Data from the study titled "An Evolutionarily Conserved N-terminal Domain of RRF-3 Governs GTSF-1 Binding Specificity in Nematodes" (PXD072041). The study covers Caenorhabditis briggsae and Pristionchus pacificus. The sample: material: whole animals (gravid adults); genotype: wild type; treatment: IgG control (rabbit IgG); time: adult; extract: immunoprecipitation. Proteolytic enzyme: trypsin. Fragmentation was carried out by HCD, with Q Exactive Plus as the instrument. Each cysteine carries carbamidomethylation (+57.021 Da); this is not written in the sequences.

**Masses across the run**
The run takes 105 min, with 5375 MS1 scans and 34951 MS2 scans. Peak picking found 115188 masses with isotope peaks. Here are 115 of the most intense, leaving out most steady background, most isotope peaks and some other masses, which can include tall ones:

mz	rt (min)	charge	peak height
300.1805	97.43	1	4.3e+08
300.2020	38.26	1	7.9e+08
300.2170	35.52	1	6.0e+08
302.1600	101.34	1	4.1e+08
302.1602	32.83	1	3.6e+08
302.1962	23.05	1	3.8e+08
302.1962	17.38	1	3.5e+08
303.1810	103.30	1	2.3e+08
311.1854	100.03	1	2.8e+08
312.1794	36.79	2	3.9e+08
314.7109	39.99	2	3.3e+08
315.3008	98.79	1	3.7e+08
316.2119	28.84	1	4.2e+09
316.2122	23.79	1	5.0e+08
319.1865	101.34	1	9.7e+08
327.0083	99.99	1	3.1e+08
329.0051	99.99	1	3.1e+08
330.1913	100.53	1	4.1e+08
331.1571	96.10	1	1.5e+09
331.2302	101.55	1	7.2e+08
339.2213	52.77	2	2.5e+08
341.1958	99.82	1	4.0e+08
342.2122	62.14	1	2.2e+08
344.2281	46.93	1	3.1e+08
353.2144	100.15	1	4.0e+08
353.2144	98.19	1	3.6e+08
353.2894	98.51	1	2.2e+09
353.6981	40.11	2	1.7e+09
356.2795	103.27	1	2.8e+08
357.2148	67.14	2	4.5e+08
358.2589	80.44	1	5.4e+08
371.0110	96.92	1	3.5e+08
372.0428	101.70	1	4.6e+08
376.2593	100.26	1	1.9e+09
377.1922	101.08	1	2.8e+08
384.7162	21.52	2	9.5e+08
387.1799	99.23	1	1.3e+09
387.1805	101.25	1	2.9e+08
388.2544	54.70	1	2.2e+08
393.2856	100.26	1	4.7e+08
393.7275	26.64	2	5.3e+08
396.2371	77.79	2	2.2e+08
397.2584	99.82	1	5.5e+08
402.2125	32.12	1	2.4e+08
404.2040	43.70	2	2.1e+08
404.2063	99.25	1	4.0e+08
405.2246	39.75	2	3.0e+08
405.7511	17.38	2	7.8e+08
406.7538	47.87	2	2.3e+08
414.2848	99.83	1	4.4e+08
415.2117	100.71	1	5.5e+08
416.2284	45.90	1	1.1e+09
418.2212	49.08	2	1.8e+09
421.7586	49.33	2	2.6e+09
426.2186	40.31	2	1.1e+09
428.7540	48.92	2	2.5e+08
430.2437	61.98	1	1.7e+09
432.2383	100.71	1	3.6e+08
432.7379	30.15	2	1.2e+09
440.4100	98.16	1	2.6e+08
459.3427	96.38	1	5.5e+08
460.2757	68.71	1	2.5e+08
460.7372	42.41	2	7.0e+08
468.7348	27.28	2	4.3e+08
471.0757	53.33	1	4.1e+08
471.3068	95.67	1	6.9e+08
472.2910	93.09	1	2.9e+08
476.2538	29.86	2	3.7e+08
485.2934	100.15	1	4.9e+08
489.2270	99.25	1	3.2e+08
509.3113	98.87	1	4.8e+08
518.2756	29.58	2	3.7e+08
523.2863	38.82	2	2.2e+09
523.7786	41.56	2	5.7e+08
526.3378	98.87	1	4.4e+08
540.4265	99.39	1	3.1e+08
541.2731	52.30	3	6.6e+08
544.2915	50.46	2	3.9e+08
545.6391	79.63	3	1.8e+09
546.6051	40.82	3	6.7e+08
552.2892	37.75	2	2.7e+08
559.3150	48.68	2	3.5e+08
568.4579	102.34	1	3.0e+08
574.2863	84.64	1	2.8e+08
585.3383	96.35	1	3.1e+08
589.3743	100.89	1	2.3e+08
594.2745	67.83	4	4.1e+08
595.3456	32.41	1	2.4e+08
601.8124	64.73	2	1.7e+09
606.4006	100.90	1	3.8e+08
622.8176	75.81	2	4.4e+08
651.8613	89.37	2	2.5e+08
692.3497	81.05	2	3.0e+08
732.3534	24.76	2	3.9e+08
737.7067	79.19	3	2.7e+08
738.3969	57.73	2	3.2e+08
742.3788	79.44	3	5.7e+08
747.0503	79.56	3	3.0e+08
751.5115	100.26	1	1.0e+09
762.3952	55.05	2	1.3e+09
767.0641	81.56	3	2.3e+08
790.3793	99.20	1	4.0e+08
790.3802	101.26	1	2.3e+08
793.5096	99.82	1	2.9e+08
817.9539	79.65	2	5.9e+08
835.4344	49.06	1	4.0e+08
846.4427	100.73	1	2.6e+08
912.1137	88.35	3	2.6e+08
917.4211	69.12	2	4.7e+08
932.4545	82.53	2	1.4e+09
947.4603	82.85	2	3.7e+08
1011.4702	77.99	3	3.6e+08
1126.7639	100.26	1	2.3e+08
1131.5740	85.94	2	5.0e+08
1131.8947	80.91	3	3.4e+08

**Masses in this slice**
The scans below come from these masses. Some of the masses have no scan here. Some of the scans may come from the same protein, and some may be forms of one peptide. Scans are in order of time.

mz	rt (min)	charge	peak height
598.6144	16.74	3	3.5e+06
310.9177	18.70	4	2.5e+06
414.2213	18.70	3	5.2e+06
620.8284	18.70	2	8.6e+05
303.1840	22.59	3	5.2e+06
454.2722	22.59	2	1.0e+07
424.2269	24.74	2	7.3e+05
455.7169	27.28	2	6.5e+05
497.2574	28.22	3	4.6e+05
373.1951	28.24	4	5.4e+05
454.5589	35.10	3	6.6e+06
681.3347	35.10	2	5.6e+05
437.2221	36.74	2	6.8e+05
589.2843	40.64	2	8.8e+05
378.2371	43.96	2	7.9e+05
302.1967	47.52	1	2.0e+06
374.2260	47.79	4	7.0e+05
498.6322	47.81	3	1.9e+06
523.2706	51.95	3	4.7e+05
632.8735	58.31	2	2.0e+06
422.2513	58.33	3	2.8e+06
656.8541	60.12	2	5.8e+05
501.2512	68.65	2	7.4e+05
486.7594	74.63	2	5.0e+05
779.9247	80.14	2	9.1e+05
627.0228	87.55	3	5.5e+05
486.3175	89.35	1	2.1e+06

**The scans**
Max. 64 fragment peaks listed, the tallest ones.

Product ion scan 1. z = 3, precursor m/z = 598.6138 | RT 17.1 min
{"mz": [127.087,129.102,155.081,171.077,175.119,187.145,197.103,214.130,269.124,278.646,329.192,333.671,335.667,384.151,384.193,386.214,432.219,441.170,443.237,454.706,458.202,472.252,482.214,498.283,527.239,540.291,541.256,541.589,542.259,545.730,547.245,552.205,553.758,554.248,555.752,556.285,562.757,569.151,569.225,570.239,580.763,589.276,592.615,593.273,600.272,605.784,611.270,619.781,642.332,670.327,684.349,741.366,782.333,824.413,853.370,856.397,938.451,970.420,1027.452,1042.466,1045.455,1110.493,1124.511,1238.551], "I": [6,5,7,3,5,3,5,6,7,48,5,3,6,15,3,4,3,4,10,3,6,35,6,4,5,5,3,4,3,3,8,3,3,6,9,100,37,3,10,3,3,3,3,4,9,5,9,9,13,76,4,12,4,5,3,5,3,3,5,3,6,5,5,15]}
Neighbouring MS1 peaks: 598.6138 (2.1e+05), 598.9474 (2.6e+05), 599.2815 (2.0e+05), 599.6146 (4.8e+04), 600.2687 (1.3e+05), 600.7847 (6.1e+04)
Explained peaks: nothing assigned
Top candidate: none found

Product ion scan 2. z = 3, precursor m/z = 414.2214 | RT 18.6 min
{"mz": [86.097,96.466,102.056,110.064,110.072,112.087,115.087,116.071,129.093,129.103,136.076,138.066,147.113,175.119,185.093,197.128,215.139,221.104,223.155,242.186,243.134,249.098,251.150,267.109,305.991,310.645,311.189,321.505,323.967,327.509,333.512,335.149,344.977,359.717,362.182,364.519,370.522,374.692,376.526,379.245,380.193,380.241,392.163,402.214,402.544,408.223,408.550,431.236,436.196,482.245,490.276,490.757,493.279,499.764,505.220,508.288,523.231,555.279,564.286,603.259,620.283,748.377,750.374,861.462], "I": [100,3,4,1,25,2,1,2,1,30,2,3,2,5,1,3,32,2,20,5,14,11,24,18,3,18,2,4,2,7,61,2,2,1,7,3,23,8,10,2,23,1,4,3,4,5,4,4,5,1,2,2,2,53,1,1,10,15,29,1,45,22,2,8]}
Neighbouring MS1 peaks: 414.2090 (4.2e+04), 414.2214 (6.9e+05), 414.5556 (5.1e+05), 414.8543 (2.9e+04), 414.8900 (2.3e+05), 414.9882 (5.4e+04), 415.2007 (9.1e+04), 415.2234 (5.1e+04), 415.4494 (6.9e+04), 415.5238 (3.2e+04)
Explained peaks:
y1+ 175.12
y2+ 335.15
y3+ 436.20
y4+ 523.23
y5+ 620.28
y5++ 310.65
y6+ 748.38
y6++ 374.69
y7+ 861.46
y7++ 431.24
y8++ 499.76
y8+++ 333.51
y9++ 564.29
y9+++ 376.53
b2+ 243.13
b3+ 380.19
b4+ 493.28
b5++ 311.19
b6++ 359.72
y4-H2O+ 505.22
y5-NH3+ 603.26
y8-H2O++ 490.76
y9-H2O++ 555.28
b3-H2O+ 362.18
a2+ 215.14
precursor-NH3+++ 408.55
internal-PS 185.09
internal-HI-CO 223.16
internal-IK 242.19
internal-EH-H2O 249.10
internal-HI 251.15
internal-EH 267.11
internal-HIK 379.25
internal-EHIK 508.29
immonium L/I 86.10
immonium E 102.06
immonium H 110.07
immonium R-NH3 112.09
Top candidate: IEHIKPSTCR
Confidence in the match: 99%
Source protein: Large ribosomal subunit protein eL21 (WBGene00092054, A0A454XQ55, Pristionchus pacificus)

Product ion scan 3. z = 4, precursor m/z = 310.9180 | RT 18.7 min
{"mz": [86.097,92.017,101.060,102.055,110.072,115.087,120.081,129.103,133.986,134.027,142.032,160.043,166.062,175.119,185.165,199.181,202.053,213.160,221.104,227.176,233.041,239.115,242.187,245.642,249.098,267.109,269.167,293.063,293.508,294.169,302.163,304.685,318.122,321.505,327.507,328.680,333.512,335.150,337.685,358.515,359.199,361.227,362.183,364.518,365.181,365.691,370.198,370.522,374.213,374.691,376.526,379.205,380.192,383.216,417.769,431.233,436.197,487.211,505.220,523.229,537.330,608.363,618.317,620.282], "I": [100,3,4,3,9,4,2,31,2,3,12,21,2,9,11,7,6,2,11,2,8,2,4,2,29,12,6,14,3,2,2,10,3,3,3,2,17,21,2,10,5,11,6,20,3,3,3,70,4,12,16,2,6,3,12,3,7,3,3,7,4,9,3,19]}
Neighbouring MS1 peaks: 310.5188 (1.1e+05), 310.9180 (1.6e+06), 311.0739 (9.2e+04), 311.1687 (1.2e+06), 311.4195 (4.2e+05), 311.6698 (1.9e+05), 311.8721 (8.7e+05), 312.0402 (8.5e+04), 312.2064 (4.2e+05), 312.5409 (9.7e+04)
Same neutral mass as scan 2, in a different charge state and at about the same time. Shared peaks include that scan's y2+, y3+, y4+, y5+, y6++, y7++, y8+++ and y9+++.
Explained peaks:
y1+ 175.12
y2+ 335.15
y3+ 436.20
y4+ 523.23
y5+ 620.28
y6++ 374.69
y7++ 431.23
y8+++ 333.51
y9+++ 376.53
b3+ 380.19
y2-NH3+ 318.12
y4-H2O+ 505.22
y6-H2O++ 365.69
b3-H2O+ 362.18
immonium L/I 86.10
immonium E 102.06
immonium H 110.07
Top candidate: IEHIKPSTCR
Confidence in the match: 99%
Source protein: Large ribosomal subunit protein eL21 (WBGene00092054, A0A454XQ55, Pristionchus pacificus)

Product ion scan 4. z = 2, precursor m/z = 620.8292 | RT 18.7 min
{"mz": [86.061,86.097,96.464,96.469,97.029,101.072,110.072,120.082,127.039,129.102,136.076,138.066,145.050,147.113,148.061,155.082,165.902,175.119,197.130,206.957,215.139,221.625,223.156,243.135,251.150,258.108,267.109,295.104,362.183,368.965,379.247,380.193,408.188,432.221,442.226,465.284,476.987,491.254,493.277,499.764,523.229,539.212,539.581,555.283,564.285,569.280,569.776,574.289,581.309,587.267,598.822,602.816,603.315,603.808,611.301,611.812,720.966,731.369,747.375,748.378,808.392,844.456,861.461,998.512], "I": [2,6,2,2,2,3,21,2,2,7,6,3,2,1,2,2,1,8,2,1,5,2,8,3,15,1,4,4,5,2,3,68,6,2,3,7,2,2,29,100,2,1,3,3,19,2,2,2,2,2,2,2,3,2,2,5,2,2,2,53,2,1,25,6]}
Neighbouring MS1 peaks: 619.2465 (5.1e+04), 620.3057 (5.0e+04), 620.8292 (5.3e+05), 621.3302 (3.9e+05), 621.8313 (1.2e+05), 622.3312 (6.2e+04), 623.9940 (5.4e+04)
Same neutral mass as scan 3, in a different charge state and at about the same time. Recurring here: that scan's b3+, y1+ and y4+.
Explained peaks:
y1+ 175.12
y4+ 523.23
y6+ 748.38
y7+ 861.46
y8+ 998.51
y8++ 499.76
y9++ 564.29
b2+ 243.14
b3+ 380.19
b4+ 493.28
y8-NH3++ 491.25
y9-H2O++ 555.28
b3-H2O+ 362.18
a2+ 215.14
a4+ 465.28
internal-HI-CO 223.16
internal-HI 251.15
internal-EH 267.11
internal-HIK 379.25
immonium L/I 86.10
immonium H 110.07
Top candidate: IEHIKPSTCR
Confidence in the match: 98%
Source protein: Large ribosomal subunit protein eL21 (WBGene00092054, A0A454XQ55, Pristionchus pacificus)

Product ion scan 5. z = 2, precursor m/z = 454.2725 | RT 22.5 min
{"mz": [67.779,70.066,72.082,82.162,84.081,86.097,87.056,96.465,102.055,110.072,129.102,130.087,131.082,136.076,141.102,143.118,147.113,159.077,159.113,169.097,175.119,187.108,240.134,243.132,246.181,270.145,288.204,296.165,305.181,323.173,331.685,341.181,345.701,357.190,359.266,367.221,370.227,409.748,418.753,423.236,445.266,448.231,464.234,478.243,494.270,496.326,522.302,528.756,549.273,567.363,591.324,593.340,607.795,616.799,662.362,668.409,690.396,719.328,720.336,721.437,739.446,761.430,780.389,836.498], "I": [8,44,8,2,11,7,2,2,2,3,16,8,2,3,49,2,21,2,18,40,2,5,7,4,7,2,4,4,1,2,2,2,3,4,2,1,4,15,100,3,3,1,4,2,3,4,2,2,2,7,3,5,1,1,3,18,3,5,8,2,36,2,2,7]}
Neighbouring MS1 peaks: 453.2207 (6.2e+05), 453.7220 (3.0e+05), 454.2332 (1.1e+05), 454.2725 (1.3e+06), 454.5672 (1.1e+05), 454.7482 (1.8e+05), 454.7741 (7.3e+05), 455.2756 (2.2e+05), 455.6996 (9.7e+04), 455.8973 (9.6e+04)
Explained peaks:
y1+ 147.11
y2+ 246.18
y3+ 359.27
y4+ 496.33
y5+ 567.36
y6+ 668.41
y7+ 739.45
y7++ 370.23
y8+ 836.50
y8++ 418.75
b2+ 169.10
b3+ 240.13
b4+ 341.18
b6+ 549.27
b7+ 662.36
b7++ 331.69
b8+ 761.43
y1-H2O+ 129.10
y1-NH3+ 130.09
y7-H2O+ 721.44
y8-H2O++ 409.75
b4-H2O+ 323.17
a2+ 141.10
precursor-H2O++ 445.27
internal-PAT 270.15
internal-TAHL 423.24
internal-PATAH 478.24
internal-PATAHL 591.32
immonium P 70.07
immonium V 72.08
immonium K-NH3 84.08
immonium L/I 86.10
immonium H 110.07
Top candidate: APATAHLVK
Confidence in the match: 99%
Source protein: Large ribosomal subunit protein eL21 (WBGene00092054, A0A454XQ55, Pristionchus pacificus)

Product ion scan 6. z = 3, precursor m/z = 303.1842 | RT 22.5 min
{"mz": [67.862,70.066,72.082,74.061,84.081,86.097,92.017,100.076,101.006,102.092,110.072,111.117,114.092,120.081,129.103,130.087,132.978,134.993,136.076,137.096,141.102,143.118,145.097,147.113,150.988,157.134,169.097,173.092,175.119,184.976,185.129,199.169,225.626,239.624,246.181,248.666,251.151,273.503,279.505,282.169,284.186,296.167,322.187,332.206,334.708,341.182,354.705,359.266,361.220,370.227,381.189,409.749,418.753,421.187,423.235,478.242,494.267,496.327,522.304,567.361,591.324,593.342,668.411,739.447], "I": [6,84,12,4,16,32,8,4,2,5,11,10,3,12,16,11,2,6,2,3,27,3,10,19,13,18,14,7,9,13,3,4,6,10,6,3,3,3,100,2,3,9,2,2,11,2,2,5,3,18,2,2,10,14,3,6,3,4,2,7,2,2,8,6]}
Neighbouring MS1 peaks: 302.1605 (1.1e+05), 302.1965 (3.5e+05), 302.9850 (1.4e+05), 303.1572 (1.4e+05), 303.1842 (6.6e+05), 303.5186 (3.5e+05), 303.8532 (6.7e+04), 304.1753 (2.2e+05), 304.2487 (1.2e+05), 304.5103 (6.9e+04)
The same neutral mass as scan 5, in a different charge state and at about the same time. Recurring here: that scan's y2+, y3+, y4+, y5+, y6+, y7+, y7++ and y8++.
Explained peaks:
y1+ 147.11
y1++ 74.06
y2+ 246.18
y3+ 359.27
y4+ 496.33
y4++ 248.67
y5+ 567.36
y5++ 284.19
y6+ 668.41
y6++ 334.71
y7+ 739.45
y7++ 370.23
y8++ 418.75
y8+++ 279.51
b2+ 169.10
b4+ 341.18
y1-H2O+ 129.10
y1-NH3+ 130.09
y7-H2O++ 361.22
y8-H2O++ 409.75
a2+ 141.10
internal-AT-CO 145.10
internal-AT 173.09
internal-HL 251.15
internal-AHL 322.19
internal-ATAH 381.19
internal-TAHL 423.24
internal-PATAH 478.24
internal-PATAHL 591.32
immonium P 70.07
immonium V 72.08
immonium K-NH3 84.08
immonium L/I 86.10
immonium H 110.07
Top candidate: APATAHLVK
Confidence in the match: 99%
Source protein: Large ribosomal subunit protein eL21 (WBGene00092054, A0A454XQ55, Pristionchus pacificus)

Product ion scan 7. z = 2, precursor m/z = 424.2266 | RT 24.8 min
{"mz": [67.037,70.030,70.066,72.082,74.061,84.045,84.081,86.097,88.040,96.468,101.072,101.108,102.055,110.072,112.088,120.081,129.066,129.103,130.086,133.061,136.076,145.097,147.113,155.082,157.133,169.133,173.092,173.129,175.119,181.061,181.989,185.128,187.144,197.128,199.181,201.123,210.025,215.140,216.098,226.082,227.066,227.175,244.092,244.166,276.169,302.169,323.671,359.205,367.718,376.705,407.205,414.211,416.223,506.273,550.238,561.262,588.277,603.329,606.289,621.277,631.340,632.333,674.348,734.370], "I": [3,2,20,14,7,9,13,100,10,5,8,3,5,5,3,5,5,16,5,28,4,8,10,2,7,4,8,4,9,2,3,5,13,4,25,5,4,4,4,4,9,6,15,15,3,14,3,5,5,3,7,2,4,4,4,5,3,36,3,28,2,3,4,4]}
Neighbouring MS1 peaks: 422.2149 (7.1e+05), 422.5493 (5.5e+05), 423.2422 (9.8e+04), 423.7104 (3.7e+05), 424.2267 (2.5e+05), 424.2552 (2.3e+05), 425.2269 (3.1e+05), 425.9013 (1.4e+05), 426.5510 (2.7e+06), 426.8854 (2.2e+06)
Explained peaks:
y1+ 175.12
y2+ 276.17
y4+ 550.24
y5+ 621.28
y6+ 734.37
b2+ 227.18
a2+ 199.18
immonium T 74.06
immonium L/I 86.10
immonium R-NH3 112.09
Top candidate: LLANCTR
Confidence in the match: 95%
Source protein: Uncharacterized protein (WBGene00104062, A0A2A6CIN4, Pristionchus pacificus)

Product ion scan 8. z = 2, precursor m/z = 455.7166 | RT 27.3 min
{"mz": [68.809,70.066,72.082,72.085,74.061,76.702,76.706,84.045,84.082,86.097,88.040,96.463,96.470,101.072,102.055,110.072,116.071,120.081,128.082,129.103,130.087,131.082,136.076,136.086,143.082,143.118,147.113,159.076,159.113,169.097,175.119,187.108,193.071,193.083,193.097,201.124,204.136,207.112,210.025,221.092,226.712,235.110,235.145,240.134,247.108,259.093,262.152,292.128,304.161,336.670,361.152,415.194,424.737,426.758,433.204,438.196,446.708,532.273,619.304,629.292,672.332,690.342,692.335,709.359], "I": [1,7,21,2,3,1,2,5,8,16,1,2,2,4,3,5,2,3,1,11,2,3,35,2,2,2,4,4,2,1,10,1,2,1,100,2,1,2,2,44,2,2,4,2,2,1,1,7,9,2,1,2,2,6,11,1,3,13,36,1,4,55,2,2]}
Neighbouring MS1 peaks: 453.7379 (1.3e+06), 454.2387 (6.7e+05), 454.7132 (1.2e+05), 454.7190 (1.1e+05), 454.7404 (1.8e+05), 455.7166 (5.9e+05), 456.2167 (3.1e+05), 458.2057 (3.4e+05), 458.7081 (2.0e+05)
Explained peaks:
y1+ 175.12
y2+ 304.16
y3+ 433.20
y4+ 532.27
y5+ 619.30
y6+ 690.34
b2+ 221.09
b3+ 292.13
y3-H2O+ 415.19
y6-H2O+ 672.33
y6-H2O++ 336.67
b4-H2O+ 361.15
a2+ 193.10
precursor-H2O++ 446.71
internal-AS-CO 131.08
internal-AS 159.08
internal-SV-CO 159.11
internal-SV-H2O 169.10
internal-SV 187.11
internal-EE 259.09
immonium V 72.08
immonium E-H2O 84.05
immonium E 102.06
immonium Y 136.08
Top candidate: GYASVEER
Confidence in the match: 99%
Source protein: Tyrosine--tRNA ligase (WBGene00284793, A0A2A6BGU8, Pristionchus pacificus)

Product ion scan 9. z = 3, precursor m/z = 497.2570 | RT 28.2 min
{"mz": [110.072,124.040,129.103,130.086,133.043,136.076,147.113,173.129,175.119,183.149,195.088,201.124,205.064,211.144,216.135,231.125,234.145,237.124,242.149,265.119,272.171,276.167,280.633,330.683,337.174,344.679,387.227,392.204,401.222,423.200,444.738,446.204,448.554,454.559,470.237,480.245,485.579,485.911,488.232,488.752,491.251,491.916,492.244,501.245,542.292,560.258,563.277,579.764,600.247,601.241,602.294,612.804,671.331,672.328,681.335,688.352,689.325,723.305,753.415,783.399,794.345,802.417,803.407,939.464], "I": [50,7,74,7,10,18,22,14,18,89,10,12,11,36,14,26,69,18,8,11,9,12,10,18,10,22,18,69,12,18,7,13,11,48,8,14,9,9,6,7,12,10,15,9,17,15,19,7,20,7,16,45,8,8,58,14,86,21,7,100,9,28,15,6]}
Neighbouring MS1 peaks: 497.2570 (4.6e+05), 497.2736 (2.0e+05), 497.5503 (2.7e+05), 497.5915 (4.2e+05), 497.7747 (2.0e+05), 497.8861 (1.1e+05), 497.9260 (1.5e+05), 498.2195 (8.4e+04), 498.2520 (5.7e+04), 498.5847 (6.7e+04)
Explained peaks:
y1+ 175.12
y3+ 501.25
y4+ 602.29
y5+ 689.33
y6+ 802.42
y7+ 939.46
y7++ 470.24
y10++ 612.80
y11++ 681.34
y11+++ 454.56
b6+ 688.35
b6++ 344.68
b7++ 401.22
b8++ 444.74
y11-H2O++ 672.33
b6-NH3+ 671.33
precursor-H2O+++ 491.25
internal-HGVE 423.20
immonium H 110.07
immonium Y 136.08
Top candidate: KHGVEHLSTYYR
Confidence in the match: 99%
Source protein: Large ribosomal subunit protein eL21 (WBGene00092054, A0A454XQ55, Pristionchus pacificus)

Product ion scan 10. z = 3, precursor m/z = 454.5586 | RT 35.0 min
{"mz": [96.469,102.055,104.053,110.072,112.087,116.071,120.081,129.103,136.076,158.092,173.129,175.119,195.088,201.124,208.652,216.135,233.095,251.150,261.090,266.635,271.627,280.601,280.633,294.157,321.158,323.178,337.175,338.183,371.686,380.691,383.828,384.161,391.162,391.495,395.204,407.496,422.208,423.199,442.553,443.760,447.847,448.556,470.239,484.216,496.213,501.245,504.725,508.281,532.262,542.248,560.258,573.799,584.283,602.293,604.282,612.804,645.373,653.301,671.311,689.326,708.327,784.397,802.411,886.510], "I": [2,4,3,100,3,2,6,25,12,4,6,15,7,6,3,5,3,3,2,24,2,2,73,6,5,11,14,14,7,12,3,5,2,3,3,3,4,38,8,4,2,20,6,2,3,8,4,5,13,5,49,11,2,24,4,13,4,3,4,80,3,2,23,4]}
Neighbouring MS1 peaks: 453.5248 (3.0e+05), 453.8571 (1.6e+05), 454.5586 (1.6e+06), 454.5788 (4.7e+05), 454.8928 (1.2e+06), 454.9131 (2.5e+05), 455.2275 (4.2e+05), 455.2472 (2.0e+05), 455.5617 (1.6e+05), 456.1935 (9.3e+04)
Compared with scan 9, this peptide measures about 128.10 Da lighter. The peaks in common include that scan's y1+, y3+, y4+, y5+, y6+, y7++ and y10++. Moved by the same mass, divided by the ion's charge: that scan's b6+ to 560.26 (b5+ here), b6++ to 280.63 (b5++ here), b7++ to 337.18 (b6++ here), b8++ to 380.69 (b7++ here).
Explained peaks:
y1+ 175.12
y2+ 338.18
y3+ 501.25
y4+ 602.29
y5+ 689.33
y6+ 802.41
y7++ 470.24
y10++ 612.80
b2+ 195.09
b3+ 294.16
b4+ 423.20
b5+ 560.26
b5++ 280.63
b6++ 337.18
b7++ 380.69
y1-NH3+ 158.09
y2-NH3+ 321.16
y3-NH3+ 484.22
y4-H2O+ 584.28
y5-H2O+ 671.31
y6-H2O+ 784.40
b5-H2O+ 542.25
b5-H2O++ 271.63
b7-H2O++ 371.69
b8-H2O++ 422.21
a4+ 395.20
a5+ 532.26
precursor-H2O+++ 448.56
internal-LS-CO 173.13
internal-LS 201.12
internal-HL 251.15
immonium E 102.06
immonium H 110.07
immonium R-NH3 112.09
immonium Y 136.08
Top candidate: HGVEHLSTYYR
Confidence in the match: 99%
Source protein: Large ribosomal subunit protein eL21 (WBGene00092054, A0A454XQ55, Pristionchus pacificus)

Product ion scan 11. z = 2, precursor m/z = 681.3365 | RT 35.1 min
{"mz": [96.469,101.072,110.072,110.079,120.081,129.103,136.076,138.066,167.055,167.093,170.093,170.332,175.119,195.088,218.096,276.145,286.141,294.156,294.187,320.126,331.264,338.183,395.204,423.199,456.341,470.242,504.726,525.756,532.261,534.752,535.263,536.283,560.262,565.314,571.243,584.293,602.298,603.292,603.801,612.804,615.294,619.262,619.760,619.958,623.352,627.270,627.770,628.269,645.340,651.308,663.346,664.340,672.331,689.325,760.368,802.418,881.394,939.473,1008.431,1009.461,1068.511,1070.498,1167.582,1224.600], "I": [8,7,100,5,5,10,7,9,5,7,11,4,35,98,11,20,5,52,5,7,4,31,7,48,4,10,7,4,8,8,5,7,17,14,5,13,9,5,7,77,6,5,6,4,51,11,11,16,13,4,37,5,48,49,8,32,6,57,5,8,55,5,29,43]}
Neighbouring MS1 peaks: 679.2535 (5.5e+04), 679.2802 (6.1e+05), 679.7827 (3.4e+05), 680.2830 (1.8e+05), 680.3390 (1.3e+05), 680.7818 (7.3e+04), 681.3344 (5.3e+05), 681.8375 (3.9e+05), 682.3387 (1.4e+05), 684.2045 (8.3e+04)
Same neutral mass as scan 10, in a different charge state and at about the same time. Shared peaks include scan 10's b5+, y1+, y2+, y4+, y5+, y6+, y7++ and y10++.
Explained peaks:
y1+ 175.12
y2+ 338.18
y4+ 602.30
y5+ 689.33
y6+ 802.42
y7+ 939.47
y7++ 470.24
y8+ 1068.51
y9+ 1167.58
y9++ 584.29
y10+ 1224.60
y10++ 612.80
b2+ 195.09
b3+ 294.16
b4+ 423.20
b5+ 560.26
b7+ 760.37
y8-H2O++ 525.76
y10-H2O++ 603.80
b3-H2O+ 276.15
a2+ 167.09
a4+ 395.20
a5+ 532.26
precursor-H2O++ 672.33
internal-GVE 286.14
immonium H 110.07
immonium Y 136.08
Top candidate: HGVEHLSTYYR
Confidence in the match: 99%
Source protein: Large ribosomal subunit protein eL21 (WBGene00092054, A0A454XQ55, Pristionchus pacificus)

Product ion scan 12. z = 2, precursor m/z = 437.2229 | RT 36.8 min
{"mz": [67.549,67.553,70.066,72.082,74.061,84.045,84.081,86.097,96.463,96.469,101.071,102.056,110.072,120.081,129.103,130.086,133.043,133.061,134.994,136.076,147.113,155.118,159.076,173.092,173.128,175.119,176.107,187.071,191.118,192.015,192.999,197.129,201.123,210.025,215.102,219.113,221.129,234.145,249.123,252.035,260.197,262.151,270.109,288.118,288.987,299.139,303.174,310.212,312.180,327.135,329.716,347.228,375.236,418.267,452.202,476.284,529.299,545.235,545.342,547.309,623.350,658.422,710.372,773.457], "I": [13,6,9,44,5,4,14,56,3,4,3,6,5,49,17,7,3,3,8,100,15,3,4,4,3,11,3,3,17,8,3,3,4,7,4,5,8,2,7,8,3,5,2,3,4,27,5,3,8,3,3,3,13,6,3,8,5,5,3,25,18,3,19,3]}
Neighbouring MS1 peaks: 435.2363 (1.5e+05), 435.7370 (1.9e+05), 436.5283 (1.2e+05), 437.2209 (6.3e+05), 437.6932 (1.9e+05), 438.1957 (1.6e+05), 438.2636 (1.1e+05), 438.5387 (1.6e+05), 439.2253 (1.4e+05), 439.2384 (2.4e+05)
Explained peaks:
y1+ 147.11
y2+ 260.20
y3+ 347.23
y4+ 418.27
y5+ 547.31
y6+ 710.37
b2+ 327.14
y1-H2O+ 129.10
y1-NH3+ 130.09
y4-NH3++ 201.12
y5-H2O+ 529.30
a2+ 299.14
internal-AS 159.08
internal-EAS-H2O 270.11
internal-EAS 288.12
immonium E-H2O 84.05
immonium K-NH3 84.08
immonium L/I 86.10
immonium E 102.06
immonium Y 136.08
Top candidate: YYEASIK
Confidence in the match: 98%
Source protein: Tyrosine--tRNA ligase (WBGene00284793, A0A2A6BGU8, Pristionchus pacificus)

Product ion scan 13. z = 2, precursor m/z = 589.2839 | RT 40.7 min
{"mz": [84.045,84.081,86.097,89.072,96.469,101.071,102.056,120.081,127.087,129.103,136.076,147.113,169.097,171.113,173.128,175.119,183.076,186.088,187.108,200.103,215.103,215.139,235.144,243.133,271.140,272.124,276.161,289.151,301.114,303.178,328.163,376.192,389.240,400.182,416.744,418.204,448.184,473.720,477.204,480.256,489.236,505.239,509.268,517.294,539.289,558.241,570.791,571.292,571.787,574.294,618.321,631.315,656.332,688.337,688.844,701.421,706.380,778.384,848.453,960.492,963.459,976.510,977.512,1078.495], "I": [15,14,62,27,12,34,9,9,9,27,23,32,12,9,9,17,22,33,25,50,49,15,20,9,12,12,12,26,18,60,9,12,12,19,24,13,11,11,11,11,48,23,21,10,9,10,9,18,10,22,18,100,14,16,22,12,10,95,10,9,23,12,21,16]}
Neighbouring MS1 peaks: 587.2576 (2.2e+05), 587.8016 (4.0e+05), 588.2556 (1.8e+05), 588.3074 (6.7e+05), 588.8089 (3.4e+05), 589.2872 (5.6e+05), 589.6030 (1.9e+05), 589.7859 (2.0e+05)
Explained peaks:
y1+ 175.12
y2+ 303.18
y3+ 418.20
y5+ 574.29
y6+ 631.32
y7+ 778.38
y9+ 963.46
y10+ 1078.50
b2+ 215.10
b3+ 272.12
b4+ 400.18
y9-NH3++ 473.72
a2+ 187.11
internal-DGQ 301.11
internal-DGQF 448.18
immonium Q-NH3 84.05
immonium Q 101.07
immonium F 120.08
Top candidate: VDGQFGGVDQR
Confidence in the match: 99%
Source protein: Tyrosine--tRNA ligase (WBGene00284793, A0A2A6BGU8, Pristionchus pacificus)
Probable co-eluting peptide: AQQM[Oxidation]ALQLEK (2+, m/z 588.31): y1+ 147.11, b2+ 200.10, b3+ 328.16, y3+ 389.24, y6+ 701.42, y7+ 848.45, y8+ 976.51

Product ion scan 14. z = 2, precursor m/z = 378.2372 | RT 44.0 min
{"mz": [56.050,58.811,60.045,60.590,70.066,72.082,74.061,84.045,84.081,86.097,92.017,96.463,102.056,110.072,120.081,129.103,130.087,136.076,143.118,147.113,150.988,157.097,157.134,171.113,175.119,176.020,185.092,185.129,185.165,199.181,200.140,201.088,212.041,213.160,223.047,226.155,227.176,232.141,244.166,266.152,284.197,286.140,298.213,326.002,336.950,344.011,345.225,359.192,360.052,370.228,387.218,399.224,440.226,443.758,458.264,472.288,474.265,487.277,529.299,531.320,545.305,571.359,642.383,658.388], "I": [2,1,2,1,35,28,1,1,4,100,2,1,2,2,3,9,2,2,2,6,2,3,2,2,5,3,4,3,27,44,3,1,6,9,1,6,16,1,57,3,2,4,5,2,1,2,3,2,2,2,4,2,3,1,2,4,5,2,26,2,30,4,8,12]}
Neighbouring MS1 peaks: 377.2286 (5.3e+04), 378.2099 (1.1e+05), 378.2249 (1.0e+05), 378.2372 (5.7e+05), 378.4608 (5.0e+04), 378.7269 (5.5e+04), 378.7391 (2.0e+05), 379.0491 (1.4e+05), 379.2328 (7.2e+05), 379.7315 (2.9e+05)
Explained peaks:
y1+ 147.11
y2+ 244.17
y3+ 359.19
y4+ 458.26
y5+ 529.30
y6+ 642.38
b2+ 227.18
b3+ 298.21
y1-H2O+ 129.10
y1-NH3+ 130.09
y2-H2O+ 226.16
a2+ 199.18
internal-AV-CO 143.12
internal-LA-CO 157.13
internal-AV 171.11
internal-LA 185.13
internal-LAV 284.20
internal-AVD 286.14
internal-LAVD 399.22
immonium P 70.07
immonium V 72.08
immonium K-NH3 84.08
immonium L/I 86.10
Top candidate: LLAVDPK
Confidence in the match: 99%
Source protein: Uncharacterized protein (WBGene00104062, A0A2A6CIN4, Pristionchus pacificus)

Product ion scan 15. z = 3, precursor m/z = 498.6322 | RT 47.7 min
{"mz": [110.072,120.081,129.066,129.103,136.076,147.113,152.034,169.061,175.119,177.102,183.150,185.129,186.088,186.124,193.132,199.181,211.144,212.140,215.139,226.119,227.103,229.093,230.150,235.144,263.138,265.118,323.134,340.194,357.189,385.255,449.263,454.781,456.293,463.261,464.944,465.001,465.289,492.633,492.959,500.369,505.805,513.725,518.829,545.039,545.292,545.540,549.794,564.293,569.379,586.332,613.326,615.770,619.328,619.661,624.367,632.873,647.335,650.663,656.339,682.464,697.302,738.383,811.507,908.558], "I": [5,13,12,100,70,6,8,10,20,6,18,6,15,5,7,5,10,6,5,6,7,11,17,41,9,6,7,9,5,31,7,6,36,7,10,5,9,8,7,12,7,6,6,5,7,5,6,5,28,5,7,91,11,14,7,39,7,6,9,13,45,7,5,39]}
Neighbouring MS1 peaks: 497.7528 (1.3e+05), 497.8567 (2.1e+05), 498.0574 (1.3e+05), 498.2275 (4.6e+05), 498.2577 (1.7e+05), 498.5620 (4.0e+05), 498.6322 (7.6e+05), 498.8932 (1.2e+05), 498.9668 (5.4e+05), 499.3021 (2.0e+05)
Explained peaks:
y1+ 175.12
y3+ 385.26
y3++ 193.13
y4+ 456.29
y5+ 569.38
y6+ 682.46
y7+ 811.51
y8+ 908.56
y8++ 454.78
y9++ 518.83
y11++ 632.87
b2+ 230.15
b5+ 586.33
b8++ 463.26
b2-H2O+ 212.14
precursor-H2O+++ 492.63
precursor-NH3+++ 492.96
internal-KNN 357.19
Top candidate: TKNNKPELLAPLR
Confidence in the match: 99%
Source protein: Large ribosomal subunit protein eL21 (WBGene00092054, A0A454XQ55, Pristionchus pacificus)

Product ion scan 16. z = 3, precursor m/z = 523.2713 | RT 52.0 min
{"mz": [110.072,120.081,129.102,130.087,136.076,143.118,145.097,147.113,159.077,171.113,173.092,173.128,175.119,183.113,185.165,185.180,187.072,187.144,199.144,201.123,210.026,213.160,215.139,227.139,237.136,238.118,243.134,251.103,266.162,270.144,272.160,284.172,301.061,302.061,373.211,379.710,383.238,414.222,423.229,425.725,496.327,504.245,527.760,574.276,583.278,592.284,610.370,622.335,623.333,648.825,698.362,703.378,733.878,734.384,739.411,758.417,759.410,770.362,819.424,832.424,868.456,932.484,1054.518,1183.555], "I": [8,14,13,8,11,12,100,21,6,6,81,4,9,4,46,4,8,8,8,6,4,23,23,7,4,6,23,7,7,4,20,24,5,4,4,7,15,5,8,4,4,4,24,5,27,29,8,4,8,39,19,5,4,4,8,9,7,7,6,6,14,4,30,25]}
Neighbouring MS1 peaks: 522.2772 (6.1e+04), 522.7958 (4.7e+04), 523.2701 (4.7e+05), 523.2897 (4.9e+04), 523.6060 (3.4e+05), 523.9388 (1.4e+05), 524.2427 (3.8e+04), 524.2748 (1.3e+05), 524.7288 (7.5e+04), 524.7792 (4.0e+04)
Explained peaks:
y1+ 147.11
y2+ 284.17
y3+ 383.24
y4+ 496.33
y5+ 610.37
y6+ 739.41
y7+ 868.46
y9+ 1054.52
y9++ 527.76
y10+ 1183.56
y10++ 592.28
y11++ 648.83
y12++ 698.36
y13++ 733.88
b2+ 173.09
b3+ 272.16
y1-H2O+ 129.10
y1-NH3+ 130.09
y2-H2O+ 266.16
y7-H2O++ 425.73
y10-H2O++ 583.28
a2+ 145.10
internal-AV-CO 143.12
internal-EG-CO 159.08
internal-AV 171.11
internal-VI-CO 185.17
internal-EG 187.07
internal-VI 213.16
internal-IE-CO 215.14
internal-VH 237.14
internal-IE 243.13
immonium H 110.07
y13++ iso1 734.38
Top candidate: TAVIEGEEENIVHK
Confidence in the match: 99%
Source protein: Eukaryotic translation initiation factor 2 subunit 2 (WBGene00097661, A0A2A6BM56, Pristionchus pacificus)

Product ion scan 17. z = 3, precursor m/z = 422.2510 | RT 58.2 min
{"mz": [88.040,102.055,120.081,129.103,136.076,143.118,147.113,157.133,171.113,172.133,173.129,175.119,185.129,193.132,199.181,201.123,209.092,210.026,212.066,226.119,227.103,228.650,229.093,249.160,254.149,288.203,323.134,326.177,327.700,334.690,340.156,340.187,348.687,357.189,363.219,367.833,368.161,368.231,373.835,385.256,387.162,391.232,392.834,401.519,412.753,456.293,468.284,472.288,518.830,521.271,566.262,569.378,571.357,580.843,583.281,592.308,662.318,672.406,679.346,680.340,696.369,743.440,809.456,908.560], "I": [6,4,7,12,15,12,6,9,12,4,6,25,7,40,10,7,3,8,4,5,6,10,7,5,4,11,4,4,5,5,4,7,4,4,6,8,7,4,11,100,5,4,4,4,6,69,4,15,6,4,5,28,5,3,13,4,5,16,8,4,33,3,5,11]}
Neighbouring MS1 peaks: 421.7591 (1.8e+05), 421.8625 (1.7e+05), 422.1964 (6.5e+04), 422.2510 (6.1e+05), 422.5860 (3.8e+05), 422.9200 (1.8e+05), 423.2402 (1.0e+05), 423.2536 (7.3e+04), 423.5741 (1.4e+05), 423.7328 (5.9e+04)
Relative to scan 15, the neutral mass is about 229.14 Da lighter. The peaks in common include that scan's y1+, y3+, y3++, y4+, y5+, y8+ and y9++. Moved by the same mass, divided by the ion's charge: scan 15's b5+ to 357.19 (b3+ here), b8++ to 348.69 (b6++ here).
Explained peaks:
y1+ 175.12
y2+ 288.20
y3+ 385.26
y3++ 193.13
y4+ 456.29
y4++ 228.65
y5+ 569.38
y8+ 908.56
y9++ 518.83
b2+ 229.09
b3+ 357.19
b5+ 583.28
b6+ 696.37
b6++ 348.69
b7+ 809.46
y3-NH3+ 368.23
b2-NH3+ 212.07
b5-NH3+ 566.26
b6-NH3+ 679.35
internal-LA-CO 157.13
internal-LA 185.13
internal-PE-H2O 209.09
internal-PE 227.10
internal-PEL 340.19
internal-KPEL 468.28
immonium E 102.06
Top candidate: NNKPELLAPLR
Confidence in the match: 99%
Source protein: Large ribosomal subunit protein eL21 (WBGene00092054, A0A454XQ55, Pristionchus pacificus)

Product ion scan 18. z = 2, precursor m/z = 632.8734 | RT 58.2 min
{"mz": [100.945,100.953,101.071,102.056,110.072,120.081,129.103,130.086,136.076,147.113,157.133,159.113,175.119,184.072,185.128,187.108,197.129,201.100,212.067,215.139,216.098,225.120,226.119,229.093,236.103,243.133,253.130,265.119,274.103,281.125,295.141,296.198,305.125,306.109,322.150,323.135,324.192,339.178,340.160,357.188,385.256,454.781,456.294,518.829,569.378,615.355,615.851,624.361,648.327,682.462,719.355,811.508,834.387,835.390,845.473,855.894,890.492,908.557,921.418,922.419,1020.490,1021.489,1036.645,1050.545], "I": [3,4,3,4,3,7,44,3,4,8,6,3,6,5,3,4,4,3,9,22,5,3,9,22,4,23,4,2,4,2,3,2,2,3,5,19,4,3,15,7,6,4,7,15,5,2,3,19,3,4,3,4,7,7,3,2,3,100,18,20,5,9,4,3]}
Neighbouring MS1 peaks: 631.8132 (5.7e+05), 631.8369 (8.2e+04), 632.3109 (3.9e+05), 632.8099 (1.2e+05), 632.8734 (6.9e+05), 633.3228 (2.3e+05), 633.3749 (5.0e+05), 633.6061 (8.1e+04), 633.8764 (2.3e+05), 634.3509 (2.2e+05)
Same neutral mass as scan 17, in a different charge state and at about the same time. Shared peaks include scan 17's b2+, b3+, y1+, y3+, y4+, y5+, y8+ and y9++.
Explained peaks:
y1+ 175.12
y3+ 385.26
y4+ 456.29
y5+ 569.38
y6+ 682.46
y7+ 811.51
y8+ 908.56
y8++ 454.78
y9+ 1036.65
y9++ 518.83
b2+ 229.09
b3+ 357.19
b2-NH3+ 212.07
b3-H2O+ 339.18
b3-NH3+ 340.16
a2+ 201.10
precursor-NH3++ 624.36
internal-LA-CO 157.13
internal-LA 185.13
internal-EL-CO 215.14
internal-EL 243.13
immonium E 102.06
Top candidate: NNKPELLAPLR
Confidence in the match: 99%
Source protein: Large ribosomal subunit protein eL21 (WBGene00092054, A0A454XQ55, Pristionchus pacificus)

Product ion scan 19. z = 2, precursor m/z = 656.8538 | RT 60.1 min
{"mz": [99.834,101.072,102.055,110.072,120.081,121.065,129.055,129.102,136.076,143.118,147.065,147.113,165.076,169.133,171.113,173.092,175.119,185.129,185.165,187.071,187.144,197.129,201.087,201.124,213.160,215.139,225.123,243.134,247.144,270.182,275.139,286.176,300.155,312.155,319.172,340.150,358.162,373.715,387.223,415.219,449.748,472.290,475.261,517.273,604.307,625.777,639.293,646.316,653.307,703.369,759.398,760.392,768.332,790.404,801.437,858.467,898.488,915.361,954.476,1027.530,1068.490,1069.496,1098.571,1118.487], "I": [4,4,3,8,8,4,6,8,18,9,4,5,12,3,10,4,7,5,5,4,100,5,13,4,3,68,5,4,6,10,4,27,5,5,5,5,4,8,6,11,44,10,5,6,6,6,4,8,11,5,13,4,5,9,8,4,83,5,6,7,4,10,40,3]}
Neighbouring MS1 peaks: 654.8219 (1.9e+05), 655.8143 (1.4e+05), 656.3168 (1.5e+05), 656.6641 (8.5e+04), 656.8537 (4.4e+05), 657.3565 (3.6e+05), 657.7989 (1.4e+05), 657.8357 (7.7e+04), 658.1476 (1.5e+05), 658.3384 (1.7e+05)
Explained peaks:
y1+ 147.11
y7+ 801.44
y8+ 898.49
y8++ 449.75
y9+ 1027.53
y10+ 1098.57
b2+ 215.14
b3+ 286.18
b4+ 415.22
y1-H2O+ 129.10
b2-H2O+ 197.13
a2+ 187.14
a4+ 387.22
internal-AE-CO 173.09
internal-IA 185.13
internal-VL-CO 185.17
internal-AE 201.09
internal-VL 213.16
internal-EEV-H2O 340.15
internal-EEV 358.16
immonium E 102.06
Top candidate: TIAEPPSEEVLK
Confidence in the match: 80%
Other possibilities: none of these - 20%
Source protein: Tyrosine--tRNA ligase (WBGene00284793, A0A2A6BGU8, Pristionchus pacificus), if the peptide is right

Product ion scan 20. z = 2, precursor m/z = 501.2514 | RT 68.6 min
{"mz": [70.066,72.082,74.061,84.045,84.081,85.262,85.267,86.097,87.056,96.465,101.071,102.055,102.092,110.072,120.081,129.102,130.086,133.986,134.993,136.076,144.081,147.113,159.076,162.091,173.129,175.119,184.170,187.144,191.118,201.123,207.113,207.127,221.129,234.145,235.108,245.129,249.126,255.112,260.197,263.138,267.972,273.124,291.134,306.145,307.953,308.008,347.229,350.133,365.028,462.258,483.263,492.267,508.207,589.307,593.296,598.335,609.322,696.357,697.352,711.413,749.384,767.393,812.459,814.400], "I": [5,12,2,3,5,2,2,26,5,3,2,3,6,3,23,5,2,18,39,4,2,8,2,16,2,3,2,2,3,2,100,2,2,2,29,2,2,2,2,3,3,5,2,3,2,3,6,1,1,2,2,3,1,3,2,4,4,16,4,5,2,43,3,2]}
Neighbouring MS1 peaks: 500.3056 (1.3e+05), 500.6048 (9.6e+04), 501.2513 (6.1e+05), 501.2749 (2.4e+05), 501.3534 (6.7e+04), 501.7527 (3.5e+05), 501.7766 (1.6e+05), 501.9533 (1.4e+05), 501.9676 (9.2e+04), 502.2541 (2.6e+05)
Explained peaks:
y1+ 147.11
y2+ 260.20
y3+ 347.23
y4+ 462.26
y5+ 609.32
y6+ 696.36
y7+ 767.39
b2+ 235.11
b3+ 306.15
y1-H2O+ 129.10
y1-NH3+ 130.09
y7-H2O+ 749.38
a2+ 207.11
internal-AS 159.08
internal-SI-CO 173.13
internal-SI 201.12
internal-SFD 350.13
immonium K-NH3 84.08
immonium L/I 86.10
immonium F 120.08
Top candidate: SFASFDSIK
Confidence in the match: 99%
Source protein: Tyrosine--tRNA ligase (WBGene00284793, A0A2A6BGU8, Pristionchus pacificus)

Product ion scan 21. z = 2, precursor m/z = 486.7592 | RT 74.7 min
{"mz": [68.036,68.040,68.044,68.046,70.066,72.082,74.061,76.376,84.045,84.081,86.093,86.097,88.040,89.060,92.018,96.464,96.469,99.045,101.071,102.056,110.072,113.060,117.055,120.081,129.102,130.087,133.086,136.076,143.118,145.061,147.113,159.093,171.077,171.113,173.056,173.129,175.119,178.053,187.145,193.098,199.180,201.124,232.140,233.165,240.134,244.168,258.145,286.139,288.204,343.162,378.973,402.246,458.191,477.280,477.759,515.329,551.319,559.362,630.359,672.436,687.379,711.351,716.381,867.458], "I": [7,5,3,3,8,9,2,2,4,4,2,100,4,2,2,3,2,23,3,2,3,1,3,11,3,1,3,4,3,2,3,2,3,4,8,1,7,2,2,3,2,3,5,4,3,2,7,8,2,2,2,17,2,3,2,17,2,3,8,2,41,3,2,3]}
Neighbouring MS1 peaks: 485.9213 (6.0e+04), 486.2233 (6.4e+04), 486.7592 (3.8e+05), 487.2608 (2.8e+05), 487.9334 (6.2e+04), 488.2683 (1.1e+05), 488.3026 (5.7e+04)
Explained peaks:
y1+ 175.12
y2+ 232.14
y4+ 402.25
y5+ 515.33
y6+ 630.36
y7+ 687.38
b2+ 173.06
b3+ 286.14
b4+ 343.16
b5+ 458.19
a1+ 88.04
a2+ 145.06
a3+ 258.15
precursor-H2O++ 477.76
internal-GL-CO 143.12
internal-GL 171.11
immonium L/I 86.10
Top candidate: DGLGDLGIGR
Confidence in the match: 99%
Source protein: Eukaryotic translation initiation factor 2 subunit 2 (WBGene00097661, A0A2A6BM56, Pristionchus pacificus)

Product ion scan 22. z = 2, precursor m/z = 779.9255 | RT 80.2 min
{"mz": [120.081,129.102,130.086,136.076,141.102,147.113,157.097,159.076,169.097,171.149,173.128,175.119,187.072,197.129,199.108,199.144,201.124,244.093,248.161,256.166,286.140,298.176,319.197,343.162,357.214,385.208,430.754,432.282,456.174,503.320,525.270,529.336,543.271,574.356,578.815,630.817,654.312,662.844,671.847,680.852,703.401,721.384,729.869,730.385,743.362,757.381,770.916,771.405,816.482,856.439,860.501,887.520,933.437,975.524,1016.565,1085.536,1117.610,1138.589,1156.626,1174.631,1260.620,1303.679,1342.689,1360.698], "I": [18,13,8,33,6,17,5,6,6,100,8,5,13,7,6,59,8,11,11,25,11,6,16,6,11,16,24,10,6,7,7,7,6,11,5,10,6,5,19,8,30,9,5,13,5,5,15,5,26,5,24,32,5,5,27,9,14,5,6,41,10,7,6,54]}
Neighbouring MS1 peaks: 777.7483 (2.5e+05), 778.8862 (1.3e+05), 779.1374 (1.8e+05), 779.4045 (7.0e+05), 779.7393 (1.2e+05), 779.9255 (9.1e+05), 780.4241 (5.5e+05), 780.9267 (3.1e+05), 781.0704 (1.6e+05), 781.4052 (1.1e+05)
Explained peaks:
y1+ 147.11
y2+ 248.16
y3+ 319.20
y4+ 432.28
y5+ 503.32
y6+ 574.36
y7+ 703.40
y8+ 816.48
y9+ 887.52
y10+ 1016.57
y11+ 1117.61
y12+ 1174.63
y13+ 1303.68
y14+ 1360.70
y14++ 680.85
y15++ 730.39
b2+ 199.14
b3+ 256.17
b4+ 385.21
b8+ 743.36
b9+ 856.44
y1-H2O+ 129.10
y1-NH3+ 130.09
y12-H2O+ 1156.63
y12-H2O++ 578.82
y14-H2O+ 1342.69
y14-H2O++ 671.85
y15-H2O++ 721.38
b6-H2O+ 525.27
b7-H2O+ 654.31
a2+ 171.15
a4+ 357.21
precursor-H2O++ 770.92
precursor-NH3++ 771.41
internal-VG 157.10
internal-GT 159.08
internal-GE 187.07
internal-GEG 244.09
internal-VGE 286.14
internal-VGEG 343.16
Top candidate: VVGEGTEAIEAALATK
Confidence in the match: 90%
Source protein: Tyrosine--tRNA ligase (WBGene00284793, A0A2A6BGU8, Pristionchus pacificus)

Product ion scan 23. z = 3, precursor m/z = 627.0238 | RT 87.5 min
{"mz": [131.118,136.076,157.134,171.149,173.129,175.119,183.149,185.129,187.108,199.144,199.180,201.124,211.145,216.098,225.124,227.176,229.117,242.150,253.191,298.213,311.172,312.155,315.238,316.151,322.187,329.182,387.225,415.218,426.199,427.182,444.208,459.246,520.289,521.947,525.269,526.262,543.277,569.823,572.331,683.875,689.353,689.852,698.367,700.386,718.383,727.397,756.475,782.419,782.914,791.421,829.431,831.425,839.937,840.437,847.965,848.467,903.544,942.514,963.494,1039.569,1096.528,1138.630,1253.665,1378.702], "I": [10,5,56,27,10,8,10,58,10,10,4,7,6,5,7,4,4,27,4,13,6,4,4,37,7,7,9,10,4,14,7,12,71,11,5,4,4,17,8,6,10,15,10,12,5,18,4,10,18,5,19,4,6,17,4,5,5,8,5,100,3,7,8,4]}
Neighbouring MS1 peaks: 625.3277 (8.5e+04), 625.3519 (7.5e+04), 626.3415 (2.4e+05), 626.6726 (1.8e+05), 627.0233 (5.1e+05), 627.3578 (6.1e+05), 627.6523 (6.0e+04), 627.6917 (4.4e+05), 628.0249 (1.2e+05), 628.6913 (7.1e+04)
Explained peaks:
y1+ 175.12
y2+ 322.19
y3+ 459.25
y4+ 572.33
y5+ 700.39
y6+ 829.43
y6++ 415.22
y7+ 942.51
y8+ 1039.57
y8++ 520.29
y9+ 1138.63
y9++ 569.82
y10+ 1253.67
y11++ 683.88
y12++ 727.40
y13++ 791.42
y14++ 847.97
b2+ 185.13
b3+ 298.21
y12-H2O++ 718.38
y13-H2O++ 782.42
y13-NH3++ 782.91
a2+ 157.13
internal-SL-CO 173.13
internal-PI-CO 183.15
internal-LL-CO 199.18
internal-SL 201.12
internal-PI 211.15
internal-QS 216.10
internal-LL 227.18
internal-LD 229.12
internal-LQ 242.15
internal-LQS-H2O 311.17
internal-DVP 312.16
internal-SLD 316.15
internal-LQS 329.18
internal-QSLD 444.21
y14++ iso1 848.47
Top candidate: ALLQSLDVPIEQLHFR
Confidence in the match: 90%
Source protein: Tyrosine--tRNA ligase (WBGene00284793, A0A2A6BGU8, Pristionchus pacificus)

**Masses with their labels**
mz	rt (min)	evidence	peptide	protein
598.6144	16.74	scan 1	not assigned	-
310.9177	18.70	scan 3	IEHIKPSTCR	Large ribosomal subunit protein eL21 (A0A454XQ55)
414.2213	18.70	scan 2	IEHIKPSTCR	Large ribosomal subunit protein eL21 (A0A454XQ55)
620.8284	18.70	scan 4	IEHIKPSTCR	Large ribosomal subunit protein eL21 (A0A454XQ55)
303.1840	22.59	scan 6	APATAHLVK	Large ribosomal subunit protein eL21 (A0A454XQ55)
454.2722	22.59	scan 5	APATAHLVK	Large ribosomal subunit protein eL21 (A0A454XQ55)
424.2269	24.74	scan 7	LLANCTR	Uncharacterized protein (A0A2A6CIN4)
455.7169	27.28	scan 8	GYASVEER	Tyrosine--tRNA ligase (A0A2A6BGU8)
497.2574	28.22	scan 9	KHGVEHLSTYYR	Large ribosomal subunit protein eL21 (A0A454XQ55)
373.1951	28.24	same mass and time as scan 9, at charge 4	KHGVEHLSTYYR	Large ribosomal subunit protein eL21 (A0A454XQ55)
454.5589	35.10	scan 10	HGVEHLSTYYR	Large ribosomal subunit protein eL21 (A0A454XQ55)
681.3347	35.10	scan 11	HGVEHLSTYYR	Large ribosomal subunit protein eL21 (A0A454XQ55)
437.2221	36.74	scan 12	YYEASIK	Tyrosine--tRNA ligase (A0A2A6BGU8)
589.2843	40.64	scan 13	VDGQFGGVDQR	Tyrosine--tRNA ligase (A0A2A6BGU8)
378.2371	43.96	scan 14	LLAVDPK	Uncharacterized protein (A0A2A6CIN4)
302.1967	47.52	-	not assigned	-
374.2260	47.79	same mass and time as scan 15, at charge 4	TKNNKPELLAPLR	Large ribosomal subunit protein eL21 (A0A454XQ55)
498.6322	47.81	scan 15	TKNNKPELLAPLR	Large ribosomal subunit protein eL21 (A0A454XQ55)
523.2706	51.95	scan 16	TAVIEGEEENIVHK	Eukaryotic translation initiation factor 2 subunit 2 (A0A2A6BM56)
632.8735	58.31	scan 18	NNKPELLAPLR	Large ribosomal subunit protein eL21 (A0A454XQ55)
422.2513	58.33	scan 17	NNKPELLAPLR	Large ribosomal subunit protein eL21 (A0A454XQ55)
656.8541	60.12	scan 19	TIAEPPSEEVLK (uncertain)	Tyrosine--tRNA ligase (A0A2A6BGU8), if the peptide is right
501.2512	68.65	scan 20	SFASFDSIK	Tyrosine--tRNA ligase (A0A2A6BGU8)
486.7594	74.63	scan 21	DGLGDLGIGR	Eukaryotic translation initiation factor 2 subunit 2 (A0A2A6BM56)
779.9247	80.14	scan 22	VVGEGTEAIEAALATK	Tyrosine--tRNA ligase (A0A2A6BGU8)
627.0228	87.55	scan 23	ALLQSLDVPIEQLHFR	Tyrosine--tRNA ligase (A0A2A6BGU8)
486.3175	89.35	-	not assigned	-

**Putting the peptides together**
- Scans 2, 3, 4, 5, 6, 9, 10, 11, 15, 17 and 18: 6 peptides of Large ribosomal subunit protein eL21 (WBGene00092054, A0A454XQ55, Pristionchus pacificus). These scans cover residues 21-32, 93-102 and 137-158 of its 163 residues.
- Scans 7 and 14: 2 peptides of Uncharacterized protein (WBGene00104062, A0A2A6CIN4, Pristionchus pacificus). These scans cover residues 136-142 and 152-158 of its 265 residues.
- Scans 8, 12, 13, 20, 22 and 23: 6 peptides of Tyrosine--tRNA ligase (WBGene00284793, A0A2A6BGU8, Pristionchus pacificus). These scans cover residues 192-214, 275-285, 378-386, 430-437 and 466-481 of its 1715 residues. Scan 19 may belong here too.
- Scans 16 and 21: 2 peptides of Eukaryotic translation initiation factor 2 subunit 2 (WBGene00097661, A0A2A6BM56, Pristionchus pacificus). These scans cover residues 120-143 of its 319 residues.